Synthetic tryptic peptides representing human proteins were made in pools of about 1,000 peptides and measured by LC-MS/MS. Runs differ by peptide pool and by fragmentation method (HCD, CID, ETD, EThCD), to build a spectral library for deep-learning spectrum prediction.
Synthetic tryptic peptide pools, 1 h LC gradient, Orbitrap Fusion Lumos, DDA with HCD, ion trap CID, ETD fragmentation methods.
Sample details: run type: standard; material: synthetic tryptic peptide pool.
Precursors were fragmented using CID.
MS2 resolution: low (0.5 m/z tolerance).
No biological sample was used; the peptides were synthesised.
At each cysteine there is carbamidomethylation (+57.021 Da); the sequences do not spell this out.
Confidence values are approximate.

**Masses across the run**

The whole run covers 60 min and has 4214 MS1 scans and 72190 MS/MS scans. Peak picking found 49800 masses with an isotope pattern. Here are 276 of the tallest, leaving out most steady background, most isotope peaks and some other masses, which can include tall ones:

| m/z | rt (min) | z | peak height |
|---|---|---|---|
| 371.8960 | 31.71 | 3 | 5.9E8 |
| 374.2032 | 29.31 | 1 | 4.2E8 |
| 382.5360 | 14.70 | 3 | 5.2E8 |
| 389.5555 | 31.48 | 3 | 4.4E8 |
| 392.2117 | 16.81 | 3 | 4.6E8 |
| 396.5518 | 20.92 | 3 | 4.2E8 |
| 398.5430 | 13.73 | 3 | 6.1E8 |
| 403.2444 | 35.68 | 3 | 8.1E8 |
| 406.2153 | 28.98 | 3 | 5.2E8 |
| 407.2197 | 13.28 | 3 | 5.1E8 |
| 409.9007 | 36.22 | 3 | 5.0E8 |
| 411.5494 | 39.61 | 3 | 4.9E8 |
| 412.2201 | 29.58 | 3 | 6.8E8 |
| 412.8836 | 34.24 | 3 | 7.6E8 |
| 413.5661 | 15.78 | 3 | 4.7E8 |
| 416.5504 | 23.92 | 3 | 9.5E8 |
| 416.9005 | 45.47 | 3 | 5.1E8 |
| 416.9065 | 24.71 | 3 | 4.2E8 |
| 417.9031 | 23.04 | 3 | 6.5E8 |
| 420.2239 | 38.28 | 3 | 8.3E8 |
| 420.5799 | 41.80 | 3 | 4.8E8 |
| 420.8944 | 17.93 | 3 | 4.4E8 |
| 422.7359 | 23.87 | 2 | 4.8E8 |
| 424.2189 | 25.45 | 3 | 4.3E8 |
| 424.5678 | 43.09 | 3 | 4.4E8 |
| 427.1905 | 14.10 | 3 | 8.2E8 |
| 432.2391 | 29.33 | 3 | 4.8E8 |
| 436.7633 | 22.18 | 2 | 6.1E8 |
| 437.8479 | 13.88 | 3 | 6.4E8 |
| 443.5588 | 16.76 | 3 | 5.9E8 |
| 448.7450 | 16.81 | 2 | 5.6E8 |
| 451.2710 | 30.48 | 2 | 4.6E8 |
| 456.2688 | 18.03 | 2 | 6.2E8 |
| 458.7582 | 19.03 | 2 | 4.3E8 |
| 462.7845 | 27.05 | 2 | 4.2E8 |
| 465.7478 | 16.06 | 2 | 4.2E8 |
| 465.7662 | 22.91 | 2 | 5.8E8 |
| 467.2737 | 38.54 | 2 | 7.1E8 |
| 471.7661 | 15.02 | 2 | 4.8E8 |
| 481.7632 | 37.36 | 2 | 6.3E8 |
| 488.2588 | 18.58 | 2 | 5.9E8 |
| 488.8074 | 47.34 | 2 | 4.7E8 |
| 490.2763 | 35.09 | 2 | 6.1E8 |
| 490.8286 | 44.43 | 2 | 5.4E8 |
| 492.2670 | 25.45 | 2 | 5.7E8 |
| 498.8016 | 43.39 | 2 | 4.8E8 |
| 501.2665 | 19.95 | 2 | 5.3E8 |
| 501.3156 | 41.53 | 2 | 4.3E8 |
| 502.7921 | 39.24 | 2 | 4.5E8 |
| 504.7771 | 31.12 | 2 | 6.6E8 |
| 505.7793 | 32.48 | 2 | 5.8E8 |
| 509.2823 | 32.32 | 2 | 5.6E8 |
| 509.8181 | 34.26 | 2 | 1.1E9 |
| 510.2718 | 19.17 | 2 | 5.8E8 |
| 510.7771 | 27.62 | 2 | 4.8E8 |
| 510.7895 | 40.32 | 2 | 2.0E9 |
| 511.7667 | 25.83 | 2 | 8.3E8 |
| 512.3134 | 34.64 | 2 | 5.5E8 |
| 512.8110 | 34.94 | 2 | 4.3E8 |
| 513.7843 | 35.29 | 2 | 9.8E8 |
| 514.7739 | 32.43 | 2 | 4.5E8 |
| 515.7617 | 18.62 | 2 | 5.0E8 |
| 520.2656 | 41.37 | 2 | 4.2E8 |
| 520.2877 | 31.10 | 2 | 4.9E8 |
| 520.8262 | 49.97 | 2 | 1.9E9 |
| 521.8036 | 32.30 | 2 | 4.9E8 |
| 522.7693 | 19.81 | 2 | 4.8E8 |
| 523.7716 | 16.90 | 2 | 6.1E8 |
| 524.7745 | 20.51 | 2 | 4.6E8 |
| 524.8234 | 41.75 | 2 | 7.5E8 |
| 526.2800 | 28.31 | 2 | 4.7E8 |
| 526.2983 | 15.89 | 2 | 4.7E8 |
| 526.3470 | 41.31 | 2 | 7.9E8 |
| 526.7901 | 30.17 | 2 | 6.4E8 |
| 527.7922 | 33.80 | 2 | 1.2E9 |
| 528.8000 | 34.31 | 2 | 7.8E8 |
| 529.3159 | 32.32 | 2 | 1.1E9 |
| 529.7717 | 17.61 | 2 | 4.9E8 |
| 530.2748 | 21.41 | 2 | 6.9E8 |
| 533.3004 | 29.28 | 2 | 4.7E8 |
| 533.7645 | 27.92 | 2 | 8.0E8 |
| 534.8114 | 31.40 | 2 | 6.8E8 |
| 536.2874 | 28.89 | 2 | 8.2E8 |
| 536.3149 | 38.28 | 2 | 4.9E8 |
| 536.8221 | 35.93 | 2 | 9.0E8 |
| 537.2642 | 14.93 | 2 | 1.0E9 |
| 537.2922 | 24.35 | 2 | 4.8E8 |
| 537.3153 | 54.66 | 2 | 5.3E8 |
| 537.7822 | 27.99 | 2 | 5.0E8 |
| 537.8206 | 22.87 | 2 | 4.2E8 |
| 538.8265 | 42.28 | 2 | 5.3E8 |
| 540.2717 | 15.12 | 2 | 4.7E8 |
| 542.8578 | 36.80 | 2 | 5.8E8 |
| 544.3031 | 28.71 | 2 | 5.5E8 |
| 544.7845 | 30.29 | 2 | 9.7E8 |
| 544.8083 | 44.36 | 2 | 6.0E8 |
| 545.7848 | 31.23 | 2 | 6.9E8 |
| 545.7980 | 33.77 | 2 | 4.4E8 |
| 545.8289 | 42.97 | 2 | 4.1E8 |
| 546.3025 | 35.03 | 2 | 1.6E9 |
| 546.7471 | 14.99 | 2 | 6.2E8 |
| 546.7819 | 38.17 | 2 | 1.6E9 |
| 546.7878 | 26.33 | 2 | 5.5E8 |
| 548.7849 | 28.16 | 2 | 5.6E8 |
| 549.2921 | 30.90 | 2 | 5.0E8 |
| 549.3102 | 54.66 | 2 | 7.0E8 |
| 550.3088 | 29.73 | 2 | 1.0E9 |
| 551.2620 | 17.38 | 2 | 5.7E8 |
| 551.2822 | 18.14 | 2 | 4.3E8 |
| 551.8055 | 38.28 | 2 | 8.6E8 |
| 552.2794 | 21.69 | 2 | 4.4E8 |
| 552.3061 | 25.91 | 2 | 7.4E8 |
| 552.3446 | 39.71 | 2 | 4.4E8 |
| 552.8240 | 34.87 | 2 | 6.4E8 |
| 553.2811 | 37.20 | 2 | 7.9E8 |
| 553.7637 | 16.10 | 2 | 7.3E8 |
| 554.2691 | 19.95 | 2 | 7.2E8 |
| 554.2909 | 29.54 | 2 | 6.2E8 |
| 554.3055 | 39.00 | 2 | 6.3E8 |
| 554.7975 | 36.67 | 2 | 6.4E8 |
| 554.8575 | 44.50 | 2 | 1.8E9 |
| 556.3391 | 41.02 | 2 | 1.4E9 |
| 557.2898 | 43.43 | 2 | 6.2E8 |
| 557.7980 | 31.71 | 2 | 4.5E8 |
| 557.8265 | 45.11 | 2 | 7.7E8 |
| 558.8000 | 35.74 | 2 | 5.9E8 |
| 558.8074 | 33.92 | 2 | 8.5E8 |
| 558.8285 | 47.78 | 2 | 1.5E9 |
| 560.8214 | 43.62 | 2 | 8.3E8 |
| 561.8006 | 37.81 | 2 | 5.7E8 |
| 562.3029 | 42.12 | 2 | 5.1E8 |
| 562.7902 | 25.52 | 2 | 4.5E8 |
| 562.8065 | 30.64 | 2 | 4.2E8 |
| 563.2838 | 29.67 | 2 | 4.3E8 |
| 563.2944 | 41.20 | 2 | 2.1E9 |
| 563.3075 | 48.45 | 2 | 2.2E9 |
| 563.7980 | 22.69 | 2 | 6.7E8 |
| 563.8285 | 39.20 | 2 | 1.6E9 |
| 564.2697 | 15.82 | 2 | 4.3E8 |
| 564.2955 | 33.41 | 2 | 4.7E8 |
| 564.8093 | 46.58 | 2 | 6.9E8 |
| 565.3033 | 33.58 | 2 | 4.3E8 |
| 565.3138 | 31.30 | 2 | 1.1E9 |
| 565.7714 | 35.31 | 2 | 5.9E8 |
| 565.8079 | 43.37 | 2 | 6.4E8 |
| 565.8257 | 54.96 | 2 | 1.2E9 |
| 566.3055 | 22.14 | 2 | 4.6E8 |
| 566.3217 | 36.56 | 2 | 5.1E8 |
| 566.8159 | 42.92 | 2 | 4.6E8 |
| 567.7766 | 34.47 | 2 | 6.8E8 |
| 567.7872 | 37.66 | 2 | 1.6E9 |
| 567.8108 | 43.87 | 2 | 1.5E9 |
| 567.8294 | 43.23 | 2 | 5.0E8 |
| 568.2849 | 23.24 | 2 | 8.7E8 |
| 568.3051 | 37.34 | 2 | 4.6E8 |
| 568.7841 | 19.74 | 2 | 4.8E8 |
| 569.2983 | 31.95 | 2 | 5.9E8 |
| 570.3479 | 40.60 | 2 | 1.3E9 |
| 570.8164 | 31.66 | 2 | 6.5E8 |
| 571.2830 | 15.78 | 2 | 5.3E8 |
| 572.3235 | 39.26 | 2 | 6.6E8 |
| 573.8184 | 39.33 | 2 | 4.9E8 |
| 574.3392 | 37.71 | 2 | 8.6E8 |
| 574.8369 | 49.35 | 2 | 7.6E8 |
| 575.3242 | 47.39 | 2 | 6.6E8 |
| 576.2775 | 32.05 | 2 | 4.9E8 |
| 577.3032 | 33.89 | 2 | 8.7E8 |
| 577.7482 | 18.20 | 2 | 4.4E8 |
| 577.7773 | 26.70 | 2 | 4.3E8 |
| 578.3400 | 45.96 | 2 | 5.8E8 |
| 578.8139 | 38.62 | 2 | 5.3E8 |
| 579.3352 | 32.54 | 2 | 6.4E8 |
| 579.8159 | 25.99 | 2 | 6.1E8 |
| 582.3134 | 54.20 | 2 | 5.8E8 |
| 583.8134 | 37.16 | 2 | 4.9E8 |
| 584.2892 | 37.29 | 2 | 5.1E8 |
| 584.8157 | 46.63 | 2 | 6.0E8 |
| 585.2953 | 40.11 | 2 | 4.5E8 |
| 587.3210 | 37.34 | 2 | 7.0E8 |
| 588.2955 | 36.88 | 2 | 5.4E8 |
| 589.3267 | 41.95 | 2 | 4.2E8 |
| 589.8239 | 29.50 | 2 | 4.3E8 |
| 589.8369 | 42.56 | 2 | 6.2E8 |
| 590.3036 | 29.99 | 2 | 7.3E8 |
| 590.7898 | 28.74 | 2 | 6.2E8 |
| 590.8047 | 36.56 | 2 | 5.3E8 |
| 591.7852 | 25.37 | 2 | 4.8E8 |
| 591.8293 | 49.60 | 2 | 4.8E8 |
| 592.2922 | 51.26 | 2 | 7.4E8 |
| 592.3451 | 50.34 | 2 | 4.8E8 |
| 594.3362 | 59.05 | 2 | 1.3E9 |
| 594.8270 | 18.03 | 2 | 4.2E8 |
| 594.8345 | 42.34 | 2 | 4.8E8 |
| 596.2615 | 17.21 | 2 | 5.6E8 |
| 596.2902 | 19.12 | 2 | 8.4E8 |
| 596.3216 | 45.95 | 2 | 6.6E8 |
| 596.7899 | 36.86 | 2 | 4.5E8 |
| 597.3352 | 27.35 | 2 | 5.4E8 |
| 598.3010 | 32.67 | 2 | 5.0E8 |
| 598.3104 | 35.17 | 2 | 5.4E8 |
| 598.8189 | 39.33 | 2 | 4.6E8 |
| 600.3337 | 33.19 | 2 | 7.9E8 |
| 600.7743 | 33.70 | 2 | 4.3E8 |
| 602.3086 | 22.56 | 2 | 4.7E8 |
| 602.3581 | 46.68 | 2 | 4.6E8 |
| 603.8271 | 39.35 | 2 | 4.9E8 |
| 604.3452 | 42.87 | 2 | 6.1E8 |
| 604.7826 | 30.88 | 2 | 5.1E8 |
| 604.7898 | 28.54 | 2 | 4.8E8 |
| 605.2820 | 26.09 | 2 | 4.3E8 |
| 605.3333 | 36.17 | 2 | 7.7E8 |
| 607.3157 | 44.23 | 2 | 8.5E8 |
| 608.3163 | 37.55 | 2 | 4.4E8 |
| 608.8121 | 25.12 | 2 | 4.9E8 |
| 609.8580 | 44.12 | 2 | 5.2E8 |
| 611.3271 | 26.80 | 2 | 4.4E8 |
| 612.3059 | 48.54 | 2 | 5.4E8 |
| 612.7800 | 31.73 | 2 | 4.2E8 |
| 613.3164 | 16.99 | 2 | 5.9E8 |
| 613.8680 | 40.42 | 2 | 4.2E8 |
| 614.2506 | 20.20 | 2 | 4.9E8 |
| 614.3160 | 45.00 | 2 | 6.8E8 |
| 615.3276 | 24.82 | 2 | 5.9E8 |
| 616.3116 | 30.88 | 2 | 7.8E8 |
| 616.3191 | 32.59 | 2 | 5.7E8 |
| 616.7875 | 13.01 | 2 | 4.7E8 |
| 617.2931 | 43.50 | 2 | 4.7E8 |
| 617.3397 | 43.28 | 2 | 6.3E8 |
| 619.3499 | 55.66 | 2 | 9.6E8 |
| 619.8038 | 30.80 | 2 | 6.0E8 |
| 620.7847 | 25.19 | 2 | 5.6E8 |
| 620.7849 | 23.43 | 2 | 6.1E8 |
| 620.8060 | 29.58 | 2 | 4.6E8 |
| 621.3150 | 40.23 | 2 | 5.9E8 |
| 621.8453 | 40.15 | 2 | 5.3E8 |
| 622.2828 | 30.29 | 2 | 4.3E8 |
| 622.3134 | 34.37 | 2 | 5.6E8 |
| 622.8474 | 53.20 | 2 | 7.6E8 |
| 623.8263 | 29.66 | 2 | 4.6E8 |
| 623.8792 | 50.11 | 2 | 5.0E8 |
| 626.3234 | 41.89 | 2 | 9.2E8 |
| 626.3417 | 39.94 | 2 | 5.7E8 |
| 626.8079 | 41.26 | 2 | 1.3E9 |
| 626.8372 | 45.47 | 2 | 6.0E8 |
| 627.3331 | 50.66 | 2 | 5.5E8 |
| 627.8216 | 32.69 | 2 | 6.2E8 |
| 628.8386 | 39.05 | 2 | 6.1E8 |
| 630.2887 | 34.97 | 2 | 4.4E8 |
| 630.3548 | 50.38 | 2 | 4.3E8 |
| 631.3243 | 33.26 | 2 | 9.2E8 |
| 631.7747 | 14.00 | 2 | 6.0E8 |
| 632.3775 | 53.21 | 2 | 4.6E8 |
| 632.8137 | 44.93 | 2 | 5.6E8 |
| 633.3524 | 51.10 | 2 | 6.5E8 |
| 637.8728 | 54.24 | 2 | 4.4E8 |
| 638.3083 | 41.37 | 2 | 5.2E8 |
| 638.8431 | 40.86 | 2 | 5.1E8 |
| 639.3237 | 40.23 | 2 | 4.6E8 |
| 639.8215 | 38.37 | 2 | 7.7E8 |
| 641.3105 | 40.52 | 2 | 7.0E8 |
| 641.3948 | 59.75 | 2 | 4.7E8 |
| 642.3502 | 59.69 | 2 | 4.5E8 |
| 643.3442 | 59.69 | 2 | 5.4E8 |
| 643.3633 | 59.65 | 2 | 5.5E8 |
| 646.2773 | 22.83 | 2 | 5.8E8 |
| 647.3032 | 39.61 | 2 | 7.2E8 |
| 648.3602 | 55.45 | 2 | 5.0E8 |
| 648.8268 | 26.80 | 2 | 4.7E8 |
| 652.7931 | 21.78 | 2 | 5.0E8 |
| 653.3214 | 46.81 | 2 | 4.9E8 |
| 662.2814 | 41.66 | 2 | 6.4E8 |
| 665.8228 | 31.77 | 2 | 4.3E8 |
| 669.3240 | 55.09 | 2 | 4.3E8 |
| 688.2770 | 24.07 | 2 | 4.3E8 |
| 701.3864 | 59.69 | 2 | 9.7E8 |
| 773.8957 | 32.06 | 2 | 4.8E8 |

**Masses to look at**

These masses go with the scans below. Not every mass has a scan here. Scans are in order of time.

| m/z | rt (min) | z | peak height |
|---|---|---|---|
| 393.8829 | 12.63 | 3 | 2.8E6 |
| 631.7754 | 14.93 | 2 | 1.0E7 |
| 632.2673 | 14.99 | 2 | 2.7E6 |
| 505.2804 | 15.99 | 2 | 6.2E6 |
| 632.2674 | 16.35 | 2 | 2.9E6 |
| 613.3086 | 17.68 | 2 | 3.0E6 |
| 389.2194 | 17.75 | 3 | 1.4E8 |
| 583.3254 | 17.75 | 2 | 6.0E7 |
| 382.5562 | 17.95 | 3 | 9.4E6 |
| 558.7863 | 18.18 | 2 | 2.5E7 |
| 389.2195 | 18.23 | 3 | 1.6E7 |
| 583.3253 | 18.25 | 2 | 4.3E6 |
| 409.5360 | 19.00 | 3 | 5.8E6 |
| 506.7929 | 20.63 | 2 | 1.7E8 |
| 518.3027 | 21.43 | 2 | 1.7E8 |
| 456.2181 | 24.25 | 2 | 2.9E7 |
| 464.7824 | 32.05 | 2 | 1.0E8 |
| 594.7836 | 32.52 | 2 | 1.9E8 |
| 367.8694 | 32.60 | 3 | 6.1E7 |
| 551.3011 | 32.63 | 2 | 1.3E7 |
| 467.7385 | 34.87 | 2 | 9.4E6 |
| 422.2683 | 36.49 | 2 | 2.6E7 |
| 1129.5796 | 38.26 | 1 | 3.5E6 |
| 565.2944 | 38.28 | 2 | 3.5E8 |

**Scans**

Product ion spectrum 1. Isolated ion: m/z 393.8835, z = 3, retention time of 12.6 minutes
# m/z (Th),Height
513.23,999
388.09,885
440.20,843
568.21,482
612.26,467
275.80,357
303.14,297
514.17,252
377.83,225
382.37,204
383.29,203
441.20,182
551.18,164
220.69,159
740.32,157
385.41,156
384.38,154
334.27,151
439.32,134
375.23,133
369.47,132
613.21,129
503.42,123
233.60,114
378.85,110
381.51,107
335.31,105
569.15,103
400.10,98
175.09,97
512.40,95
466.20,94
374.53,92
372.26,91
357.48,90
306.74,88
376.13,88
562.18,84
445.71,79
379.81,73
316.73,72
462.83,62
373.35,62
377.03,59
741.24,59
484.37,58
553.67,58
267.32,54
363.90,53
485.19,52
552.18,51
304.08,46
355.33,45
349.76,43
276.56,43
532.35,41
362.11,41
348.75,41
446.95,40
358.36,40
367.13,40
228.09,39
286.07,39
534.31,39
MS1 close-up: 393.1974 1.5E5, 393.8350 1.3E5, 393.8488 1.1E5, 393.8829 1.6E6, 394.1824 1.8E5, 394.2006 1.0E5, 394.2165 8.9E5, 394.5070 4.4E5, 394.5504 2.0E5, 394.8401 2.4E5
Peak annotations: [(175.09, "y1"), (303.14, "y2"), (440.20, "y3"), (220.69, "y3++"), (568.21, "y4"), (334.27, "y5++"), (462.83, "y8++"), (400.10, "b4"), (513.23, "b5"), (612.26, "b6"), (306.74, "b6++"), (740.32, "b7"), (439.32, "b8++"), (503.42, "b9++"), (286.07, "y2-NH3"), (551.18, "y4-NH3"), (228.09, "a2"), (388.09, "precursor-H2O+++"), (441.20, "y3 13C"), (514.17, "b5 13C"), (552.18, "y4-NH3 13C"), (569.15, "y4 13C"), (613.21, "b6 13C"), (741.24, "b7 13C")]
Candidate sequences:
#1 [Acetyl]-GRSGLVQHQR (prob. 80%)

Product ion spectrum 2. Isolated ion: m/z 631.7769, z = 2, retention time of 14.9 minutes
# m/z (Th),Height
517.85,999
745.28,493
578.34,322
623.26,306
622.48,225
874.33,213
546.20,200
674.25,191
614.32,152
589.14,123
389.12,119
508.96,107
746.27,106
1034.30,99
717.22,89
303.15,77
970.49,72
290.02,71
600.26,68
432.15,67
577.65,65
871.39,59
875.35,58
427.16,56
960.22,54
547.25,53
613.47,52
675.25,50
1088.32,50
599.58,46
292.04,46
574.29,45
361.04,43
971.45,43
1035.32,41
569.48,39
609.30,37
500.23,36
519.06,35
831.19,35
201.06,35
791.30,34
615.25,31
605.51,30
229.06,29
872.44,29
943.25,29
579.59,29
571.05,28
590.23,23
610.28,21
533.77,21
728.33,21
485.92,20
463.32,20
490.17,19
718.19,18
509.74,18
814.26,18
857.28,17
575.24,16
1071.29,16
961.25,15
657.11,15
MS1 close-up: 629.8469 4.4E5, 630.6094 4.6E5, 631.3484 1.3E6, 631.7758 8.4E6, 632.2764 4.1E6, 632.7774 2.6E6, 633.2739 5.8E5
Peak annotations: [(303.15, "y2"), (432.15, "y3"), (546.20, "y4"), (674.25, "y5"), (745.28, "y6"), (874.33, "y7"), (1034.30, "y8"), (517.85, "y8++"), (574.29, "y9++"), (229.06, "b2"), (389.12, "b3"), (589.14, "b5"), (717.22, "b6"), (831.19, "b7"), (960.22, "b8"), (1088.32, "b9"), (728.33, "y6-NH3"), (857.28, "y7-NH3"), (500.23, "b4-H2O"), (571.05, "b5-H2O"), (814.26, "b7-NH3"), (943.25, "b8-NH3"), (1071.29, "b9-NH3"), (201.06, "a2"), (361.04, "a3"), (622.48, "precursor-H2O++"), (547.25, "y4 13C"), (590.23, "b5 13C"), (675.25, "y5 13C"), (718.19, "b6 13C"), (746.27, "y6 13C"), (875.35, "y7 13C"), (961.25, "b8 13C"), (1035.32, "y8 13C")]
Candidate sequences:
#1 DICEAQNEQR (prob. 99%)

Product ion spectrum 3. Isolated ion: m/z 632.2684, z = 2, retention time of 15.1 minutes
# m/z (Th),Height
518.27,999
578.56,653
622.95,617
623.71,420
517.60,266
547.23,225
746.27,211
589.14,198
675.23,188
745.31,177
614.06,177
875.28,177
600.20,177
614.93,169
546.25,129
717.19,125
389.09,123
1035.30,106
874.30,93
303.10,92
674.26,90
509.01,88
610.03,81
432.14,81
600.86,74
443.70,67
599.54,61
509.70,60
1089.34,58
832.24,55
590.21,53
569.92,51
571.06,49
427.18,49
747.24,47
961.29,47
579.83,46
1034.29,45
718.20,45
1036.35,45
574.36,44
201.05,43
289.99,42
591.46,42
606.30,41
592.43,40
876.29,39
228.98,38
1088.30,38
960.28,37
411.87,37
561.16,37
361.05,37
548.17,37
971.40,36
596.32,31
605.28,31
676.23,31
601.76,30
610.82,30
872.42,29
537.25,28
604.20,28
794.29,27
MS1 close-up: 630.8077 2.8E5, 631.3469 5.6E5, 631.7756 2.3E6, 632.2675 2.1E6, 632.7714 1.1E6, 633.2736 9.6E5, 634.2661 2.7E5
Compared with scan 2, this peptide measures about 0.98 Da heavier. Shared peaks include scan 2's b2, b3, b5, b6, y2, y3 and y8++.
Peak annotations: [(303.10, "y2"), (432.14, "y3"), (547.23, "y4"), (675.23, "y5"), (746.27, "y6"), (875.28, "y7"), (1035.30, "y8"), (518.27, "y8++"), (228.98, "b2"), (389.09, "b3"), (589.14, "b5"), (717.19, "b6"), (832.24, "b7"), (961.29, "b8"), (1089.34, "b9"), (201.05, "a2"), (361.05, "a3"), (561.16, "a5"), (622.95, "precursor-H2O++"), (548.17, "y4 13C"), (590.21, "b5 13C"), (676.23, "y5 13C"), (718.20, "b6 13C"), (747.24, "y6 13C"), (876.29, "y7 13C"), (1036.35, "y8 13C")]
Candidate sequences:
#1 DICEAQN[Deamidated]EQR (prob. 75%)
#2 DICEAQ[Deamidated]NEQR (prob. 20%)
Localization is not certain.

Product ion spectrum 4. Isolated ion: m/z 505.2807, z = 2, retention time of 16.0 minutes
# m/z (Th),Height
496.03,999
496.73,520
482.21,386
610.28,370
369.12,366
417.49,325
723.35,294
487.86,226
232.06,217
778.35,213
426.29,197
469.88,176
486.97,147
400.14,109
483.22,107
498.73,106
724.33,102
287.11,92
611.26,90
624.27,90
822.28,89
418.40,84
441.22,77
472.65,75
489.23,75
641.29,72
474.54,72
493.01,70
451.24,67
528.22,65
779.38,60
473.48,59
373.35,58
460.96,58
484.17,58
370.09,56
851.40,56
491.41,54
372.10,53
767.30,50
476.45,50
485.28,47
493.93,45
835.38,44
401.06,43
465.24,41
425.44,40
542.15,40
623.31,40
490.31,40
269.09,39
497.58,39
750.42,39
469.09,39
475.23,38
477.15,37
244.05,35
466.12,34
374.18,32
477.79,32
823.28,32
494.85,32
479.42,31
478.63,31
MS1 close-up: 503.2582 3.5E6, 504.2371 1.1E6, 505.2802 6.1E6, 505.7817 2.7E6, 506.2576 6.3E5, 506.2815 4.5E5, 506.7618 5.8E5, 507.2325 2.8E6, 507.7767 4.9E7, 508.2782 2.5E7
Peak annotations: [(232.06, "y2"), (369.12, "y3"), (482.21, "y4"), (610.28, "y5"), (723.35, "y6"), (851.40, "y7"), (426.29, "y7++"), (469.88, "y8++"), (287.11, "b3"), (400.14, "b4"), (528.22, "b5"), (641.29, "b6"), (778.35, "b7"), (835.38, "b8"), (465.24, "y4-NH3"), (269.09, "b3-H2O"), (623.31, "b6-H2O"), (624.27, "b6-NH3"), (496.03, "precursor-H2O++"), (370.09, "y3 13C"), (483.22, "y4 13C"), (611.26, "y5 13C"), (724.33, "y6 13C"), (779.38, "b7 13C")]
Candidate sequences:
#1 ASQLQIHGR (prob. 99%)

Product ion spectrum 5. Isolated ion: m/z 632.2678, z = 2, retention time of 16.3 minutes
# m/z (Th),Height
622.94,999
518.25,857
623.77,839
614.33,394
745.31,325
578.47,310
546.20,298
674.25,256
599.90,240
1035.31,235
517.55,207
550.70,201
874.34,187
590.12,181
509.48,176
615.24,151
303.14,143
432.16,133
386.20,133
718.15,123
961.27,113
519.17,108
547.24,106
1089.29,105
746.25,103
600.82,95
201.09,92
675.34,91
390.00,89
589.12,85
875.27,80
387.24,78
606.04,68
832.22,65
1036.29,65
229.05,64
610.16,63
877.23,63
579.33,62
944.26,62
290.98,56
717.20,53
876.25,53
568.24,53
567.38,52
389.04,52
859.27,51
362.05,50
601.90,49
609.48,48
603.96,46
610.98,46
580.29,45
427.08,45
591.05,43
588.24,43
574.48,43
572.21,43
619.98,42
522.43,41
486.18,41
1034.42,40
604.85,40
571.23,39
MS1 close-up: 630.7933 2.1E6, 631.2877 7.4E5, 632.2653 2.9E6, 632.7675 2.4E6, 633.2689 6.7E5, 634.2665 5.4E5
Peak annotations: none made
Candidate sequences: no confident match

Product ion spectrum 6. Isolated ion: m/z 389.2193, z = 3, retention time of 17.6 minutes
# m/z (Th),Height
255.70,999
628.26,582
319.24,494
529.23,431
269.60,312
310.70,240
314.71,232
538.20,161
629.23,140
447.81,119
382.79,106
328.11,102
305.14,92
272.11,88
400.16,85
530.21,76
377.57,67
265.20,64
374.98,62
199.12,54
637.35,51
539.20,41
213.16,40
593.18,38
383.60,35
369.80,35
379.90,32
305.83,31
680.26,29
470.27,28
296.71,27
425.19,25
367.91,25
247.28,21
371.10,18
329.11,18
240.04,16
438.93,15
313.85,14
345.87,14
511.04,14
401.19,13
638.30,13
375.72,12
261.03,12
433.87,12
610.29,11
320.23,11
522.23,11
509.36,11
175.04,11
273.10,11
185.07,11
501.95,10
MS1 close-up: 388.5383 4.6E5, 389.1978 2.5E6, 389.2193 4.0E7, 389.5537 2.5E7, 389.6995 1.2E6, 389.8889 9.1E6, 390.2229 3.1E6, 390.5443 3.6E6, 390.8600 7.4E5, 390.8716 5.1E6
Peak annotations: [(272.11, "y2"), (400.16, "y3"), (529.23, "y4"), (265.20, "y4++"), (628.26, "y5"), (314.71, "y5++"), (328.11, "b3"), (425.19, "b4"), (213.16, "b4++"), (538.20, "b5"), (269.60, "b5++"), (637.35, "b6"), (319.24, "b6++"), (447.81, "b8++"), (401.19, "y3 13C"), (530.21, "y4 13C"), (539.20, "b5 13C"), (629.23, "y5 13C"), (638.30, "b6 13C")]
Candidate sequences:
#1 GRNPLVEQPR (prob. 99%)

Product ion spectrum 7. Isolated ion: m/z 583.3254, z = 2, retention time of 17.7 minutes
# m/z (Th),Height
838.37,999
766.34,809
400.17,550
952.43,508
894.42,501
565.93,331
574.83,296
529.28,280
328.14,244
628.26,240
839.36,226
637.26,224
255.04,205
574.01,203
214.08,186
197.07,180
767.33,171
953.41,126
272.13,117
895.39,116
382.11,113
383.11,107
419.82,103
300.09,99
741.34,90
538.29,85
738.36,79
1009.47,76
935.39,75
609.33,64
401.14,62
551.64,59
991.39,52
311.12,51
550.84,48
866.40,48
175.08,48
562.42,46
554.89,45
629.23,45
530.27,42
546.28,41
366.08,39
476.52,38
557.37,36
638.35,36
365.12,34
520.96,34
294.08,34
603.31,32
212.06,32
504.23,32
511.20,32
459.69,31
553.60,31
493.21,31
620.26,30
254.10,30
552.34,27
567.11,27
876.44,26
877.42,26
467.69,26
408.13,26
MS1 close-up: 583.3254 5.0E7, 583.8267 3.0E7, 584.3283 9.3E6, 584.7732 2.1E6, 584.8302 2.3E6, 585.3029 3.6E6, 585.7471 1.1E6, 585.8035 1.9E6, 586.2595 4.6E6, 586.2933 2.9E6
Same neutral mass as scan 6, at another charge and at about the same time. Recurring here: scan 6's b3, b5, b6, y2, y3, y4 and y5.
Peak annotations: [(175.08, "y1"), (272.13, "y2"), (400.17, "y3"), (529.28, "y4"), (628.26, "y5"), (741.34, "y6"), (838.37, "y7"), (419.82, "y7++"), (952.43, "y8"), (554.89, "y9++"), (214.08, "b2"), (328.14, "b3"), (538.29, "b5"), (637.26, "b6"), (766.34, "b7"), (894.42, "b8"), (991.39, "b9"), (254.10, "y2-H2O"), (255.04, "y2-NH3"), (382.11, "y3-H2O"), (511.20, "y4-H2O"), (935.39, "y8-NH3"), (197.07, "b2-NH3"), (311.12, "b3-NH3"), (408.13, "b4-NH3"), (620.26, "b6-NH3"), (876.44, "b8-H2O"), (300.09, "a3"), (609.33, "a6"), (738.36, "a7"), (866.40, "a8"), (574.01, "precursor-H2O++"), (401.14, "y3 13C"), (530.27, "y4 13C"), (629.23, "y5 13C"), (638.35, "b6 13C"), (767.33, "b7 13C"), (839.36, "y7 13C"), (895.39, "b8 13C"), (953.41, "y8 13C")]
Candidate sequences:
#1 GRNPLVEQPR (prob. 99%)

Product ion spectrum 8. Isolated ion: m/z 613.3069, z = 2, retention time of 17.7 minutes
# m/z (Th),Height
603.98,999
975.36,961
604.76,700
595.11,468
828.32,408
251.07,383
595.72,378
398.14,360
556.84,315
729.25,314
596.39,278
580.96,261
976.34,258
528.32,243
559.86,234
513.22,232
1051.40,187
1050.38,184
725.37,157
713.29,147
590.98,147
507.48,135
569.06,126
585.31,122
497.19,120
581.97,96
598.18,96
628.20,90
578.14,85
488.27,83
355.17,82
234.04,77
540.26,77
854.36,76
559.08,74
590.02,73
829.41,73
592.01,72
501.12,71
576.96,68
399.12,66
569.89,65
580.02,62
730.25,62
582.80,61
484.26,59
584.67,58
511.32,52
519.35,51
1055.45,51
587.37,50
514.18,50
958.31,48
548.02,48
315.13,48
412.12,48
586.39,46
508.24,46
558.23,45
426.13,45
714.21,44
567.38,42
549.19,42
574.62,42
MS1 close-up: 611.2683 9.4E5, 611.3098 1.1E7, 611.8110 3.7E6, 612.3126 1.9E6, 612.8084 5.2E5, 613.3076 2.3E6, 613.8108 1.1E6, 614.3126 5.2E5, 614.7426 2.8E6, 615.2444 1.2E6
Peak annotations: [(426.13, "y3"), (513.22, "y4"), (628.20, "y5"), (729.25, "y6"), (828.32, "y7"), (975.36, "y8"), (488.27, "y8++"), (556.84, "y9++"), (251.07, "b2"), (398.14, "b3"), (497.19, "b4"), (598.18, "b5"), (713.29, "b6"), (1051.40, "b9"), (958.31, "y8-NH3"), (603.98, "precursor-H2O++"), (399.12, "b3 13C"), (514.18, "y4 13C"), (714.21, "b6 13C"), (730.25, "y6 13C"), (829.41, "y7 13C"), (976.34, "y8 13C")]
Candidate sequences:
#1 LHFVTDSNHR (prob. 99%)

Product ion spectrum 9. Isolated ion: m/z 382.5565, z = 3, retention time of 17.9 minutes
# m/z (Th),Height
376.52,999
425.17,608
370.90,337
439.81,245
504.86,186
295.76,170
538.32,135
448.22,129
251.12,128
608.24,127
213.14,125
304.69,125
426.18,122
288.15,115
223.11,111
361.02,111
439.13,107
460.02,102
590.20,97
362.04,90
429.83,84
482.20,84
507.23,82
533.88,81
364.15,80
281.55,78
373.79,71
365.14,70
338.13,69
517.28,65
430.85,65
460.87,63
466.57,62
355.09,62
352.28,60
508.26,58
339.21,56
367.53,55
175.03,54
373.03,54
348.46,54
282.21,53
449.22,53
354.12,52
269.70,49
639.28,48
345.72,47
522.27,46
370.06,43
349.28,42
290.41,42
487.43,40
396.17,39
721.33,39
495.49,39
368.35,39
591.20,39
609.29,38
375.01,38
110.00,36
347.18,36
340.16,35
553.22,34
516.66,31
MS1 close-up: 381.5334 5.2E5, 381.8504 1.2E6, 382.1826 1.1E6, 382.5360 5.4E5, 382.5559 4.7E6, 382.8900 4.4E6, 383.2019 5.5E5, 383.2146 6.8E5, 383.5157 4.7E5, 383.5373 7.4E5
Peak annotations: [(175.03, "y1"), (288.15, "y2"), (425.17, "y3"), (213.14, "y3++"), (538.32, "y4"), (269.70, "y4++"), (639.28, "y5"), (507.23, "b4"), (608.24, "b5"), (304.69, "b5++"), (721.33, "b6"), (429.83, "b7++"), (295.76, "b5-H2O++"), (361.02, "b6++ or b3-H2O"), (376.52, "precursor-H2O+++"), (110.00, "immonium H"), (426.18, "y3 13C"), (609.29, "b5 13C")]
Candidate sequences:
#1 IQHQTIHIR (prob. 95%)

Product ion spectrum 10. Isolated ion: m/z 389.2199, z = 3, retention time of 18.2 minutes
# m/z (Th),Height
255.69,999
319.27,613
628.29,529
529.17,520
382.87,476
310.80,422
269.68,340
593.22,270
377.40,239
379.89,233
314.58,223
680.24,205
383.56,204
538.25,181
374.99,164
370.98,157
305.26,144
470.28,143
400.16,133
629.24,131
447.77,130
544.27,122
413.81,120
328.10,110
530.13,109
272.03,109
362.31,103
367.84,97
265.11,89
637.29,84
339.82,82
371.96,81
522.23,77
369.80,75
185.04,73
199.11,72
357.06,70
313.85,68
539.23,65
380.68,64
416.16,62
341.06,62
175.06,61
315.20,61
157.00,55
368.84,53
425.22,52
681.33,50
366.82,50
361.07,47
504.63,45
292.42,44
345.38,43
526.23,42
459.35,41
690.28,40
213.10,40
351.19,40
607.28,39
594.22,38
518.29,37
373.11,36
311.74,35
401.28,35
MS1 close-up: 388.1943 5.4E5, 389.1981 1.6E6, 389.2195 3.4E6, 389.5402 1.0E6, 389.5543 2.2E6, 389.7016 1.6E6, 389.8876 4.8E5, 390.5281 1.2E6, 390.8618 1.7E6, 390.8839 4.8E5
The same neutral mass as scan 7, in a different charge state and at about the same time. Recurring here: that scan's b3, b5, b6, y1, y2, y3, y4 and y5.
Peak annotations: [(175.06, "y1"), (272.03, "y2"), (400.16, "y3"), (529.17, "y4"), (265.11, "y4++"), (628.29, "y5"), (314.58, "y5++"), (328.10, "b3"), (425.22, "b4"), (538.25, "b5"), (269.68, "b5++"), (637.29, "b6"), (319.27, "b6++"), (447.77, "b8++"), (362.31, "y6-H2O++"), (401.28, "y3 13C"), (530.13, "y4 13C"), (539.23, "b5 13C"), (629.24, "y5 13C")]
Candidate sequences:
#1 GRNPLVEQPR (prob. 99%)

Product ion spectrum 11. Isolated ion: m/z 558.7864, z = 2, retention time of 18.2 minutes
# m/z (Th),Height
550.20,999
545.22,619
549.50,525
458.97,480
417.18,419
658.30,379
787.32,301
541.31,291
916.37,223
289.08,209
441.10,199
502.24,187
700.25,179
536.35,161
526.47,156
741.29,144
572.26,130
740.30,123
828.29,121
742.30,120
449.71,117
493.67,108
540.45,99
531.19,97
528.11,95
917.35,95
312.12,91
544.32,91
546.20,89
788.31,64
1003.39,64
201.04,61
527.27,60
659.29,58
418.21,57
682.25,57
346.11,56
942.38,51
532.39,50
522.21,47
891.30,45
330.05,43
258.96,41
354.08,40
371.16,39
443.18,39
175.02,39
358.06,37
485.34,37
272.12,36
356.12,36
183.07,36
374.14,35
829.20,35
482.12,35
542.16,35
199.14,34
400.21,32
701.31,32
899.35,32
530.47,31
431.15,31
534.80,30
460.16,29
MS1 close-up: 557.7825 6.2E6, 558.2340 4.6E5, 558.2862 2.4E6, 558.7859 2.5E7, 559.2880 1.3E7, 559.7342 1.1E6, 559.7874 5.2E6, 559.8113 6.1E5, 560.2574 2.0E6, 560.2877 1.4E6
Peak annotations: [(175.02, "y1"), (289.08, "y2"), (417.18, "y3"), (545.22, "y4"), (658.30, "y5"), (787.32, "y6"), (916.37, "y7"), (1003.39, "y8"), (502.24, "y8++"), (201.04, "b2"), (330.05, "b3"), (572.26, "b5"), (700.25, "b6"), (828.29, "b7"), (942.38, "b8"), (272.12, "y2-NH3"), (400.21, "y3-NH3"), (528.11, "y4-NH3"), (899.35, "y7-NH3"), (449.71, "y7-H2O++"), (183.07, "b2-H2O"), (312.12, "b3-H2O"), (441.10, "b4-H2O"), (682.25, "b6-H2O"), (431.15, "a4"), (458.97, "y7++ or b4"), (550.20, "precursor-H2O++"), (418.21, "y3 13C"), (546.20, "y4 13C"), (659.29, "y5 13C"), (701.31, "b6 13C"), (788.31, "y6 13C"), (829.20, "b7 13C"), (917.35, "y7 13C")]
Candidate sequences:
#1 LSEELQQNR (prob. 99%)

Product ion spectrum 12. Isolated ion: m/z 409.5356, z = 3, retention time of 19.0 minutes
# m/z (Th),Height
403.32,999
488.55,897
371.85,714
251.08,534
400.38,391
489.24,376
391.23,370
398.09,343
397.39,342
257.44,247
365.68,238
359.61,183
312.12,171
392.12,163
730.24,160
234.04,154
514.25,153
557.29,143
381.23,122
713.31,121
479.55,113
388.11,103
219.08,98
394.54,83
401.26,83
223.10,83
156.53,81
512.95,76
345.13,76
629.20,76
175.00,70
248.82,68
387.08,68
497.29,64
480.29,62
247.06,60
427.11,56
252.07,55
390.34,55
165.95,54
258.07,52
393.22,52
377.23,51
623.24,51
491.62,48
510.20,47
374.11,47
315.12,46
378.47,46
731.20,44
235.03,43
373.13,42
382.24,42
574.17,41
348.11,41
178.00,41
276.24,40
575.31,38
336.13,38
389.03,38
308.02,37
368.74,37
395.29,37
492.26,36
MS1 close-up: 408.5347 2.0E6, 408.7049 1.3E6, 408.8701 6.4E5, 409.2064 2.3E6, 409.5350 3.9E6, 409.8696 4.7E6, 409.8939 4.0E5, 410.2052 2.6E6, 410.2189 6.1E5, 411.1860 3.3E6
Compared with scan 8, the neutral mass is about 0.99 Da heavier. The peaks in common include that scan's b2, b3, b4, b6, y8++ and y9++.
Peak annotations: [(175.00, "y1"), (312.12, "y2"), (156.53, "y2++"), (427.11, "y3"), (514.25, "y4"), (629.20, "y5"), (315.12, "y5++"), (730.24, "y6"), (365.68, "y6++"), (488.55, "y8++"), (557.29, "y9++"), (371.85, "y9+++"), (251.08, "b2"), (398.09, "b3"), (497.29, "b4"), (713.31, "b6"), (400.38, "b7++"), (223.10, "a2"), (731.20, "y6 13C")]
Candidate sequences:
#1 LHFVTDSN[Deamidated]HR (prob. 98%)

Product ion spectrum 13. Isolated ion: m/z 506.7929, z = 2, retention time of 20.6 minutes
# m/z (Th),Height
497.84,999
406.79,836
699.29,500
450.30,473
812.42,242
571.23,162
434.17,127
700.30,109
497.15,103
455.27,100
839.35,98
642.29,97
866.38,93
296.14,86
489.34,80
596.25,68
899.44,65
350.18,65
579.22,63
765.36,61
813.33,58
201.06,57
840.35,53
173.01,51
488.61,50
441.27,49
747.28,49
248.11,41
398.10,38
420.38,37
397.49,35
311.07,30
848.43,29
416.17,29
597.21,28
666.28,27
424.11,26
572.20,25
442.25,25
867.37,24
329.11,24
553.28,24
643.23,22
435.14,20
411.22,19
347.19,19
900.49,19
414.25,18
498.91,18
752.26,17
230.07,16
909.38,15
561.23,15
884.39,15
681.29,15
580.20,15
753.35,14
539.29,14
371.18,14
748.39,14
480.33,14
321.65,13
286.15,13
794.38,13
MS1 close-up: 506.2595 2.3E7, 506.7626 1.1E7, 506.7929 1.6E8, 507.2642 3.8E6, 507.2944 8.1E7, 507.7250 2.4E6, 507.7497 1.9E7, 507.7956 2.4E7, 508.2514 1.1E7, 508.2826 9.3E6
Peak annotations: [(248.11, "y2"), (347.19, "y3"), (434.17, "y4"), (571.23, "y5"), (642.29, "y6"), (699.29, "y7"), (350.18, "y7++"), (812.42, "y8"), (406.79, "y8++"), (899.44, "y9"), (450.30, "y9++"), (201.06, "b2"), (442.25, "b5"), (579.22, "b6"), (666.28, "b7"), (765.36, "b8"), (866.38, "b9"), (329.11, "y3-H2O"), (416.17, "y4-H2O"), (553.28, "y5-H2O"), (296.14, "b3-H2O"), (424.11, "b5-H2O"), (747.28, "b8-H2O"), (848.43, "b9-H2O"), (173.01, "a2"), (497.84, "precursor-H2O++"), (435.14, "y4 13C"), (572.20, "y5 13C"), (580.20, "b6 13C"), (643.23, "y6 13C"), (700.30, "y7 13C"), (748.39, "b8-H2O 13C"), (813.33, "y8 13C"), (867.37, "b9 13C"), (900.49, "y9 13C")]
Candidate sequences:
#1 LSLGAHSVTK (prob. 99%)

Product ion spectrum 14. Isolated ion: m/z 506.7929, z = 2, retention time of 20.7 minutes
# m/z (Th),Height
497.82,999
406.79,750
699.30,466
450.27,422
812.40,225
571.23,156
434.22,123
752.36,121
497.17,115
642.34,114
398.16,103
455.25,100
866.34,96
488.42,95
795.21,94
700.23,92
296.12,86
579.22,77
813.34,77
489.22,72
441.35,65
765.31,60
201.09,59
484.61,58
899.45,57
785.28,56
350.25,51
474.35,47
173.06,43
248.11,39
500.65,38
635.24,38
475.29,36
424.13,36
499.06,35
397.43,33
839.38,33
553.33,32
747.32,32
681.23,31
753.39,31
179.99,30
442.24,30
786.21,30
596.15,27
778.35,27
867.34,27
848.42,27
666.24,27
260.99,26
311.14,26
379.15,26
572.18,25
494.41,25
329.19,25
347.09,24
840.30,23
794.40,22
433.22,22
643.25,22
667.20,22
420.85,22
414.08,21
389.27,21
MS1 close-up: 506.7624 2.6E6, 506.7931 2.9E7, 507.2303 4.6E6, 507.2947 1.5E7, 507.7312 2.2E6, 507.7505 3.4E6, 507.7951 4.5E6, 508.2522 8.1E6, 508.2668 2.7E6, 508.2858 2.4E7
Same precursor as scan 13 and at about the same time. Shared peaks include scan 13's y4, y5, y6, y7, y8, y8++, y9 and y9++.
Peak annotations: [(248.11, "y2"), (347.09, "y3"), (434.22, "y4"), (571.23, "y5"), (642.34, "y6"), (699.30, "y7"), (812.40, "y8"), (406.79, "y8++"), (899.45, "y9"), (450.27, "y9++"), (201.09, "b2"), (442.24, "b5"), (579.22, "b6"), (666.24, "b7"), (765.31, "b8"), (866.34, "b9"), (329.19, "y3-H2O"), (553.33, "y5-H2O"), (681.23, "y7-H2O"), (794.40, "y8-H2O"), (296.12, "b3-H2O"), (424.13, "b5-H2O"), (747.32, "b8-H2O"), (848.42, "b9-H2O"), (173.06, "a2"), (497.82, "precursor-H2O++"), (572.18, "y5 13C"), (643.25, "y6 13C"), (700.23, "y7 13C"), (813.34, "y8 13C"), (867.34, "b9 13C")]
Candidate sequences:
#1 LSLGAHSVTK (prob. 99%)

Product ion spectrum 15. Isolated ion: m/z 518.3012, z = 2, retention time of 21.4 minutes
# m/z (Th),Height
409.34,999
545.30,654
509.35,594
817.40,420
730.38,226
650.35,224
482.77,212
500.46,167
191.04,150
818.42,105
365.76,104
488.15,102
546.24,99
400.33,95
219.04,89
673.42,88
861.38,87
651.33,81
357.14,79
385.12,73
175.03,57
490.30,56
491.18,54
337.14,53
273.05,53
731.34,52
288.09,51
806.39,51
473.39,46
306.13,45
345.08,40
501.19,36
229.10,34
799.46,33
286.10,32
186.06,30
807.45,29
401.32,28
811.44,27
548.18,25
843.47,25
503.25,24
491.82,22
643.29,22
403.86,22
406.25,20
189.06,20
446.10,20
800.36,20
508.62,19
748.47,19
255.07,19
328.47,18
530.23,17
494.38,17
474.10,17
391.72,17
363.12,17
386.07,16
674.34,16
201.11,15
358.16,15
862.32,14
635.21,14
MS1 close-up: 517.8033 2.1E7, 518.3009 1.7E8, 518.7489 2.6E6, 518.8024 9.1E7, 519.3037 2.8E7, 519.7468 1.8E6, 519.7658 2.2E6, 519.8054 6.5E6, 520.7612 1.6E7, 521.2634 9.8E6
Peak annotations: [(175.03, "y1"), (488.15, "y4"), (545.30, "y5"), (673.42, "y6"), (337.14, "y6++"), (730.38, "y7"), (817.40, "y8"), (409.34, "y8++"), (482.77, "y9++"), (219.04, "b2"), (306.13, "b3"), (363.12, "b4"), (491.18, "b5"), (548.18, "b6"), (635.21, "b7"), (861.38, "b9"), (799.46, "y8-H2O"), (400.33, "y8-H2O++"), (345.08, "b4-H2O"), (530.23, "b6-H2O"), (843.47, "b9-H2O"), (191.04, "a2"), (365.76, "y7++ or b8-H2O++"), (509.35, "precursor-H2O++"), (546.24, "y5 13C"), (674.34, "y6 13C"), (818.42, "y8 13C"), (862.32, "b9 13C")]
Candidate sequences:
#1 AFSGKGSLIR (prob. 99%)

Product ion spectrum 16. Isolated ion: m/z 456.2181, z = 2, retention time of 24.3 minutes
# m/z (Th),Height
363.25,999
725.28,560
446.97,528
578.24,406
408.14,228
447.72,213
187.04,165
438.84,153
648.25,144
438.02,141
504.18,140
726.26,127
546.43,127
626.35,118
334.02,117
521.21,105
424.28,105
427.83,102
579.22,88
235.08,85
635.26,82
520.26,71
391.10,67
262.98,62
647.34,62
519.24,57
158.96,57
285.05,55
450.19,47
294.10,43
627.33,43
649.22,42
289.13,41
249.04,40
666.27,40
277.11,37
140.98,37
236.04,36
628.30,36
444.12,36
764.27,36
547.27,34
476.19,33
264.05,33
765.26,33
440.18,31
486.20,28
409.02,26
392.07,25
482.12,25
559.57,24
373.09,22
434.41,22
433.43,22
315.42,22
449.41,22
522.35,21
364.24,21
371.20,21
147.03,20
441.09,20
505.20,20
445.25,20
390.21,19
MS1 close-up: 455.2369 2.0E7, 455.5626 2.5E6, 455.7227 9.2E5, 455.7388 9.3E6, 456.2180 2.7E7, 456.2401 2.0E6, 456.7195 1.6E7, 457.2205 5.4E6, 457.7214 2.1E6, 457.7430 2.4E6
Peak annotations: [(147.03, "y1"), (294.10, "y2"), (408.14, "y3"), (521.21, "y4"), (578.24, "y5"), (725.28, "y6"), (363.25, "y6++"), (427.83, "y7++"), (187.04, "b2"), (334.02, "b3"), (504.18, "b5"), (277.11, "y2-NH3"), (390.21, "y3-H2O"), (373.09, "b4-H2O"), (486.20, "b5-H2O"), (158.96, "a2"), (476.19, "a5"), (446.97, "precursor-H2O++"), (409.02, "y3 13C"), (505.20, "b5 13C"), (522.35, "y4 13C"), (579.22, "y5 13C"), (726.26, "y6 13C")]
Candidate sequences:
#1 GEFGLNM[Oxidation]K (prob. 99%)

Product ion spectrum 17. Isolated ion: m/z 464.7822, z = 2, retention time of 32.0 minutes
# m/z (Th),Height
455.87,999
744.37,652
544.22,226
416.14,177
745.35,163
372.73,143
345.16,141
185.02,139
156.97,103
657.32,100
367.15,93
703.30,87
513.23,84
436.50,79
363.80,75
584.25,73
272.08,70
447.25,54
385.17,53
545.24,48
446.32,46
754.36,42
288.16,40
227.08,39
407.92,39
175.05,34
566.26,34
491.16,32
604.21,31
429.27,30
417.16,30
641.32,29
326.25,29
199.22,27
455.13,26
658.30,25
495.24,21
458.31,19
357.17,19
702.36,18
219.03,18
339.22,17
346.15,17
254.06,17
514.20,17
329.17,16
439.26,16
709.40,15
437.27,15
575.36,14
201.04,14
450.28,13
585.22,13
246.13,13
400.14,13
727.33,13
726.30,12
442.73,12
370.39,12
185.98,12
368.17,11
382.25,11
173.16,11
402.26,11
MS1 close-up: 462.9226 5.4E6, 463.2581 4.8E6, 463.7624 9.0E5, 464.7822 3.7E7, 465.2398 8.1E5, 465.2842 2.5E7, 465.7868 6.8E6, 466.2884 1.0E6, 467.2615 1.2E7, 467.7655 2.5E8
Peak annotations: [(175.05, "y1"), (288.16, "y2"), (345.16, "y3"), (416.14, "y4"), (544.22, "y5"), (657.32, "y6"), (744.37, "y7"), (372.73, "y7++"), (429.27, "y8++"), (185.02, "b2"), (272.08, "b3"), (385.17, "b4"), (513.23, "b5"), (584.25, "b6"), (641.32, "b7"), (754.36, "b8"), (367.15, "b4-H2O"), (495.24, "b5-H2O"), (566.26, "b6-H2O"), (156.97, "a2 or y1-H2O"), (455.87, "precursor-H2O++"), (368.17, "b4-H2O 13C"), (417.16, "y4 13C"), (514.20, "b5 13C"), (545.24, "y5 13C"), (585.22, "b6 13C"), (658.30, "y6 13C"), (745.35, "y7 13C")]
Candidate sequences:
#1 ALSLQAGLR (prob. 99%)

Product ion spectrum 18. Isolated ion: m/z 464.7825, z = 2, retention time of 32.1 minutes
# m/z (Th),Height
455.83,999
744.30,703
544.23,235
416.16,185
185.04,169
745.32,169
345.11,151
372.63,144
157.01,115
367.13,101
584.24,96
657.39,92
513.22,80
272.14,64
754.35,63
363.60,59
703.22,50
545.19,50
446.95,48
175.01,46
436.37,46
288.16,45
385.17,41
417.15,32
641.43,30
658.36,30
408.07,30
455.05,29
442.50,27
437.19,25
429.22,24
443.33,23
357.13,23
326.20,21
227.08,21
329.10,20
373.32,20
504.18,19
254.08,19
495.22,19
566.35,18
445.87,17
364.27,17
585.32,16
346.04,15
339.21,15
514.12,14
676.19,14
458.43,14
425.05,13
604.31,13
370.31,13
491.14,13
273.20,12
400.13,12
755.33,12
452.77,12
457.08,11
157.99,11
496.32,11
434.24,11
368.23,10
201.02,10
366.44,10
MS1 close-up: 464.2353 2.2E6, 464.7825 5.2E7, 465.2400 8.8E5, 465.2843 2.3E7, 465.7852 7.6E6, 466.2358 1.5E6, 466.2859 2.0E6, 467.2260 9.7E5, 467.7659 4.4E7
The same precursor as scan 17 and at about the same time. Recurring here: scan 17's y2, y3, y4, y5, y6, y7, y7++ and y8++.
Peak annotations: [(175.01, "y1"), (288.16, "y2"), (345.11, "y3"), (416.16, "y4"), (544.23, "y5"), (657.39, "y6"), (744.30, "y7"), (372.63, "y7++"), (429.22, "y8++"), (185.04, "b2"), (272.14, "b3"), (385.17, "b4"), (513.22, "b5"), (584.24, "b6"), (754.35, "b8"), (367.13, "b4-H2O"), (357.13, "a4"), (157.01, "a2 or y1-H2O"), (455.83, "precursor-H2O++"), (368.23, "b4-H2O 13C"), (417.15, "y4 13C"), (514.12, "b5 13C"), (545.19, "y5 13C"), (585.32, "b6 13C"), (658.36, "y6 13C"), (745.32, "y7 13C"), (755.33, "b8 13C")]
Candidate sequences:
#1 ALSLQAGLR (prob. 99%)

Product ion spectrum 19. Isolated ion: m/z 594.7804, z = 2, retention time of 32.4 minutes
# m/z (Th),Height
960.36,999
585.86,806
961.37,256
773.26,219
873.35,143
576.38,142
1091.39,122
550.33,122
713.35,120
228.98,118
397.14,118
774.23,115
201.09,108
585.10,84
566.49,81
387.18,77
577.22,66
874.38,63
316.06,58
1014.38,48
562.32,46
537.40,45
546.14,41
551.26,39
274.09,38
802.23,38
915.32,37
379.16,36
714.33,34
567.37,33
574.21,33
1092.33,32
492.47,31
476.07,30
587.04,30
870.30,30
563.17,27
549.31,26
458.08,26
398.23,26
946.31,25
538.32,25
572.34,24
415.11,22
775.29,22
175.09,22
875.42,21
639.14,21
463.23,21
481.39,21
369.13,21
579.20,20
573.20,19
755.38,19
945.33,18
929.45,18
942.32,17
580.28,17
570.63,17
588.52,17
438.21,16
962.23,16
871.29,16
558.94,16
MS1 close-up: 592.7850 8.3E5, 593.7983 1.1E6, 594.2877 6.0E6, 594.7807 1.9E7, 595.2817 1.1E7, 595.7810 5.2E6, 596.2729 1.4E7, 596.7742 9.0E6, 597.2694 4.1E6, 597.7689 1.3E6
Peak annotations: [(175.09, "y1"), (274.09, "y2"), (387.18, "y3"), (550.33, "y4"), (713.35, "y5"), (873.35, "y6"), (960.36, "y7"), (1091.39, "y8"), (546.14, "y8++"), (228.98, "b2"), (316.06, "b3"), (476.07, "b4"), (639.14, "b5"), (802.23, "b6"), (915.32, "b7"), (1014.38, "b8"), (369.13, "y3-H2O"), (458.08, "b4-H2O"), (201.09, "a2"), (585.86, "precursor-H2O++"), (551.26, "y4 13C"), (714.33, "y5 13C"), (874.38, "y6 13C"), (961.37, "y7 13C"), (1092.33, "y8 13C")]
Candidate sequences:
#1 PMSCYYIVR (prob. 99%)

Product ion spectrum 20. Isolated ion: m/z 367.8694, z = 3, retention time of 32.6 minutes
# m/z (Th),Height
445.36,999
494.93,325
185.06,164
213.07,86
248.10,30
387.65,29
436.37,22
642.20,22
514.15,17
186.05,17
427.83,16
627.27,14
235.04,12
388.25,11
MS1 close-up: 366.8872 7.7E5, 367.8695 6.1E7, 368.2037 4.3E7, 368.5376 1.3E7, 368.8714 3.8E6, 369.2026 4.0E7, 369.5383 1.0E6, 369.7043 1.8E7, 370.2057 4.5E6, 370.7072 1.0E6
Peak annotations: [(248.10, "y2"), (514.15, "y4"), (627.27, "y5"), (387.65, "y6++"), (445.36, "y7++"), (494.93, "y8++"), (213.07, "b2"), (436.37, "y7-H2O++"), (185.06, "a2")]
Candidate sequences:
#1 LVDFLHETK (prob. 99%)

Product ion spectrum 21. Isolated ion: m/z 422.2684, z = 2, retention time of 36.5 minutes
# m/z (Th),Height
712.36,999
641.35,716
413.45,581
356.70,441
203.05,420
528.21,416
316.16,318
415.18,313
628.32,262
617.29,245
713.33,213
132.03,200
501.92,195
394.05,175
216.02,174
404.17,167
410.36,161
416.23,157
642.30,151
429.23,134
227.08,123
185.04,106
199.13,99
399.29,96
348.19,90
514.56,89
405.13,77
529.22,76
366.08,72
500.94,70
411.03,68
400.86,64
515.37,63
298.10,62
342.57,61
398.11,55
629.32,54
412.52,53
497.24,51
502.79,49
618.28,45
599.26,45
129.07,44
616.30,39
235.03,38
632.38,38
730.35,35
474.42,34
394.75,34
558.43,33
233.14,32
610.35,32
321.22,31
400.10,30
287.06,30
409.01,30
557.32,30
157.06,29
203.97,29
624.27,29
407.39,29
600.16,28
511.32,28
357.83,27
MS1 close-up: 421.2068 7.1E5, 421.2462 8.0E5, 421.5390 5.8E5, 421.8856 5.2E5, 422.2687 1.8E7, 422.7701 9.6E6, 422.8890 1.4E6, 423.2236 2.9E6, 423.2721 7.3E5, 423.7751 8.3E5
Peak annotations: [(132.03, "y1"), (203.05, "y2"), (316.16, "y3"), (429.23, "y4"), (557.32, "y5"), (628.32, "y6"), (216.02, "b2"), (287.06, "b3"), (415.18, "b4"), (528.21, "b5"), (641.35, "b6"), (712.36, "b7"), (356.70, "b7++"), (185.04, "y2-H2O"), (298.10, "y3-H2O"), (610.35, "y6-H2O"), (199.13, "b2-NH3"), (398.11, "b4-NH3"), (624.27, "b6-NH3"), (413.45, "precursor-H2O++"), (529.22, "b5 13C"), (629.32, "y6 13C"), (642.30, "b6 13C"), (713.33, "b7 13C")]
Candidate sequences:
#1 SKAQILAL (prob. 99%)

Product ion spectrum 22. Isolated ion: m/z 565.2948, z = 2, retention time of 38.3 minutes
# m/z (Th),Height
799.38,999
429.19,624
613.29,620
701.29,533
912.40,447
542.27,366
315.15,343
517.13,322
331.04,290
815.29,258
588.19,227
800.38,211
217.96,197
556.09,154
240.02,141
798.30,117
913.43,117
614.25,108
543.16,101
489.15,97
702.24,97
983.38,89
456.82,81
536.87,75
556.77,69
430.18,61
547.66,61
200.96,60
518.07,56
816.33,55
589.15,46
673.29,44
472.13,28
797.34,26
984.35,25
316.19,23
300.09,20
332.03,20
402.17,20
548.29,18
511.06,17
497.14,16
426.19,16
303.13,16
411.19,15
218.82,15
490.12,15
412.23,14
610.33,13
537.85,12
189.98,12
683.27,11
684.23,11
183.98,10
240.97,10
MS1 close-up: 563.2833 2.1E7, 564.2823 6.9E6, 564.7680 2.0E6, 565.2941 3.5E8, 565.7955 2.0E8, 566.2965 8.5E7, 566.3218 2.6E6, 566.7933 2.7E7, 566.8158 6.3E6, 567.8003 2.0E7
Peak annotations: [(315.15, "y3"), (429.19, "y4"), (542.27, "y5"), (613.29, "y6"), (799.38, "y7"), (456.82, "y8++"), (536.87, "y9++"), (217.96, "b2"), (331.04, "b3"), (517.13, "b4"), (588.19, "b5"), (701.29, "b6"), (815.29, "b7"), (983.38, "b9"), (683.27, "b6-H2O"), (797.34, "b7-H2O"), (798.30, "b7-NH3"), (489.15, "a4"), (673.29, "a6"), (912.40, "y8 or b8"), (556.09, "precursor-H2O++"), (430.18, "y4 13C"), (518.07, "b4 13C"), (543.16, "y5 13C"), (589.15, "b5 13C"), (614.25, "y6 13C"), (702.24, "b6 13C"), (800.38, "y7 13C"), (816.33, "b7 13C"), (984.35, "b9 13C")]
Candidate sequences:
#1 GCLWALNPAK (prob. 99%)

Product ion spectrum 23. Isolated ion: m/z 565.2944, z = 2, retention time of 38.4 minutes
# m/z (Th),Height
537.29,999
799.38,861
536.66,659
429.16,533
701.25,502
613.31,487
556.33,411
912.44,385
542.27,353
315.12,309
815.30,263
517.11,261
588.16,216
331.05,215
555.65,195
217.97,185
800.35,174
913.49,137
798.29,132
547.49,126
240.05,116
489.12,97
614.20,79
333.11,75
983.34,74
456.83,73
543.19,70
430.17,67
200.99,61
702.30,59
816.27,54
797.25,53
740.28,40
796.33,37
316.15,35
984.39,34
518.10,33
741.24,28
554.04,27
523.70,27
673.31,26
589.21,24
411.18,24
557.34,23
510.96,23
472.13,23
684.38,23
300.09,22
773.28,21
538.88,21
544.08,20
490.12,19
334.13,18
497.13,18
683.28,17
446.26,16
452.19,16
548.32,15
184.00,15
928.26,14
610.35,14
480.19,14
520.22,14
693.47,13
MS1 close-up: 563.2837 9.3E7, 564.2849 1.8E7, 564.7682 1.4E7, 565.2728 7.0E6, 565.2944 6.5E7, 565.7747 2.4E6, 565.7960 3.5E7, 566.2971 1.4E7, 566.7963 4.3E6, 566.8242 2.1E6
Same precursor as scan 22 and at about the same time. Shared peaks include scan 22's b9, y3, y4, y5, y6, y7, y8++ and y9++.
Peak annotations: [(315.12, "y3"), (429.16, "y4"), (542.27, "y5"), (613.31, "y6"), (799.38, "y7"), (912.44, "y8"), (456.83, "y8++"), (536.66, "y9++"), (331.05, "b3"), (517.11, "b4"), (588.16, "b5"), (701.25, "b6"), (815.30, "b7"), (983.34, "b9"), (411.18, "y4-H2O"), (683.28, "b6-H2O"), (797.25, "b7-H2O"), (798.29, "b7-NH3"), (489.12, "a4"), (673.31, "a6"), (217.97, "b2 or y2"), (556.33, "precursor-H2O++"), (430.17, "y4 13C"), (518.10, "b4 13C"), (543.19, "y5 13C"), (589.21, "b5 13C"), (614.20, "y6 13C"), (702.30, "b6 13C"), (800.35, "y7 13C"), (816.27, "b7 13C"), (913.49, "y8 13C"), (984.39, "b9 13C")]
Candidate sequences:
#1 GCLWALNPAK (prob. 99%)

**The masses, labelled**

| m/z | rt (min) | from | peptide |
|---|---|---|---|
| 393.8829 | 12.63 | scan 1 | [Acetyl]-GRSGLVQHQR (uncertain) |
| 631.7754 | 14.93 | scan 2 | DICEAQNEQR |
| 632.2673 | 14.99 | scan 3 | DICEAQN[Deamidated]EQR (site uncertain) |
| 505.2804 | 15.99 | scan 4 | ASQLQIHGR |
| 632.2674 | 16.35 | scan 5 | unknown |
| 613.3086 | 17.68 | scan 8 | LHFVTDSNHR |
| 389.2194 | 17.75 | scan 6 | GRNPLVEQPR |
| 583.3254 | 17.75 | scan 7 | GRNPLVEQPR |
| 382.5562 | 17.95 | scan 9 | IQHQTIHIR |
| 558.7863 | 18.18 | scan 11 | LSEELQQNR |
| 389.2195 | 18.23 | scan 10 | GRNPLVEQPR |
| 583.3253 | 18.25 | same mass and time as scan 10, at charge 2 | GRNPLVEQPR |
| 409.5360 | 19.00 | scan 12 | LHFVTDSN[Deamidated]HR |
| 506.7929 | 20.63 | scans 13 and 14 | LSLGAHSVTK |
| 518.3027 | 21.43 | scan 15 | AFSGKGSLIR |
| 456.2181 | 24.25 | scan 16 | GEFGLNM[Oxidation]K |
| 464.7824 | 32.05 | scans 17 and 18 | ALSLQAGLR |
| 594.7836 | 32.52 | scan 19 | PMSCYYIVR |
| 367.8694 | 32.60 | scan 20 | LVDFLHETK |
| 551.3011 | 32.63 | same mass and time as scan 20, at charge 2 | LVDFLHETK |
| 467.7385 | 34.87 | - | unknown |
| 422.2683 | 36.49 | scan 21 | SKAQILAL |
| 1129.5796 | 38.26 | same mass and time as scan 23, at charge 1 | GCLWALNPAK |
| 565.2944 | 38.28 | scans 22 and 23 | GCLWALNPAK |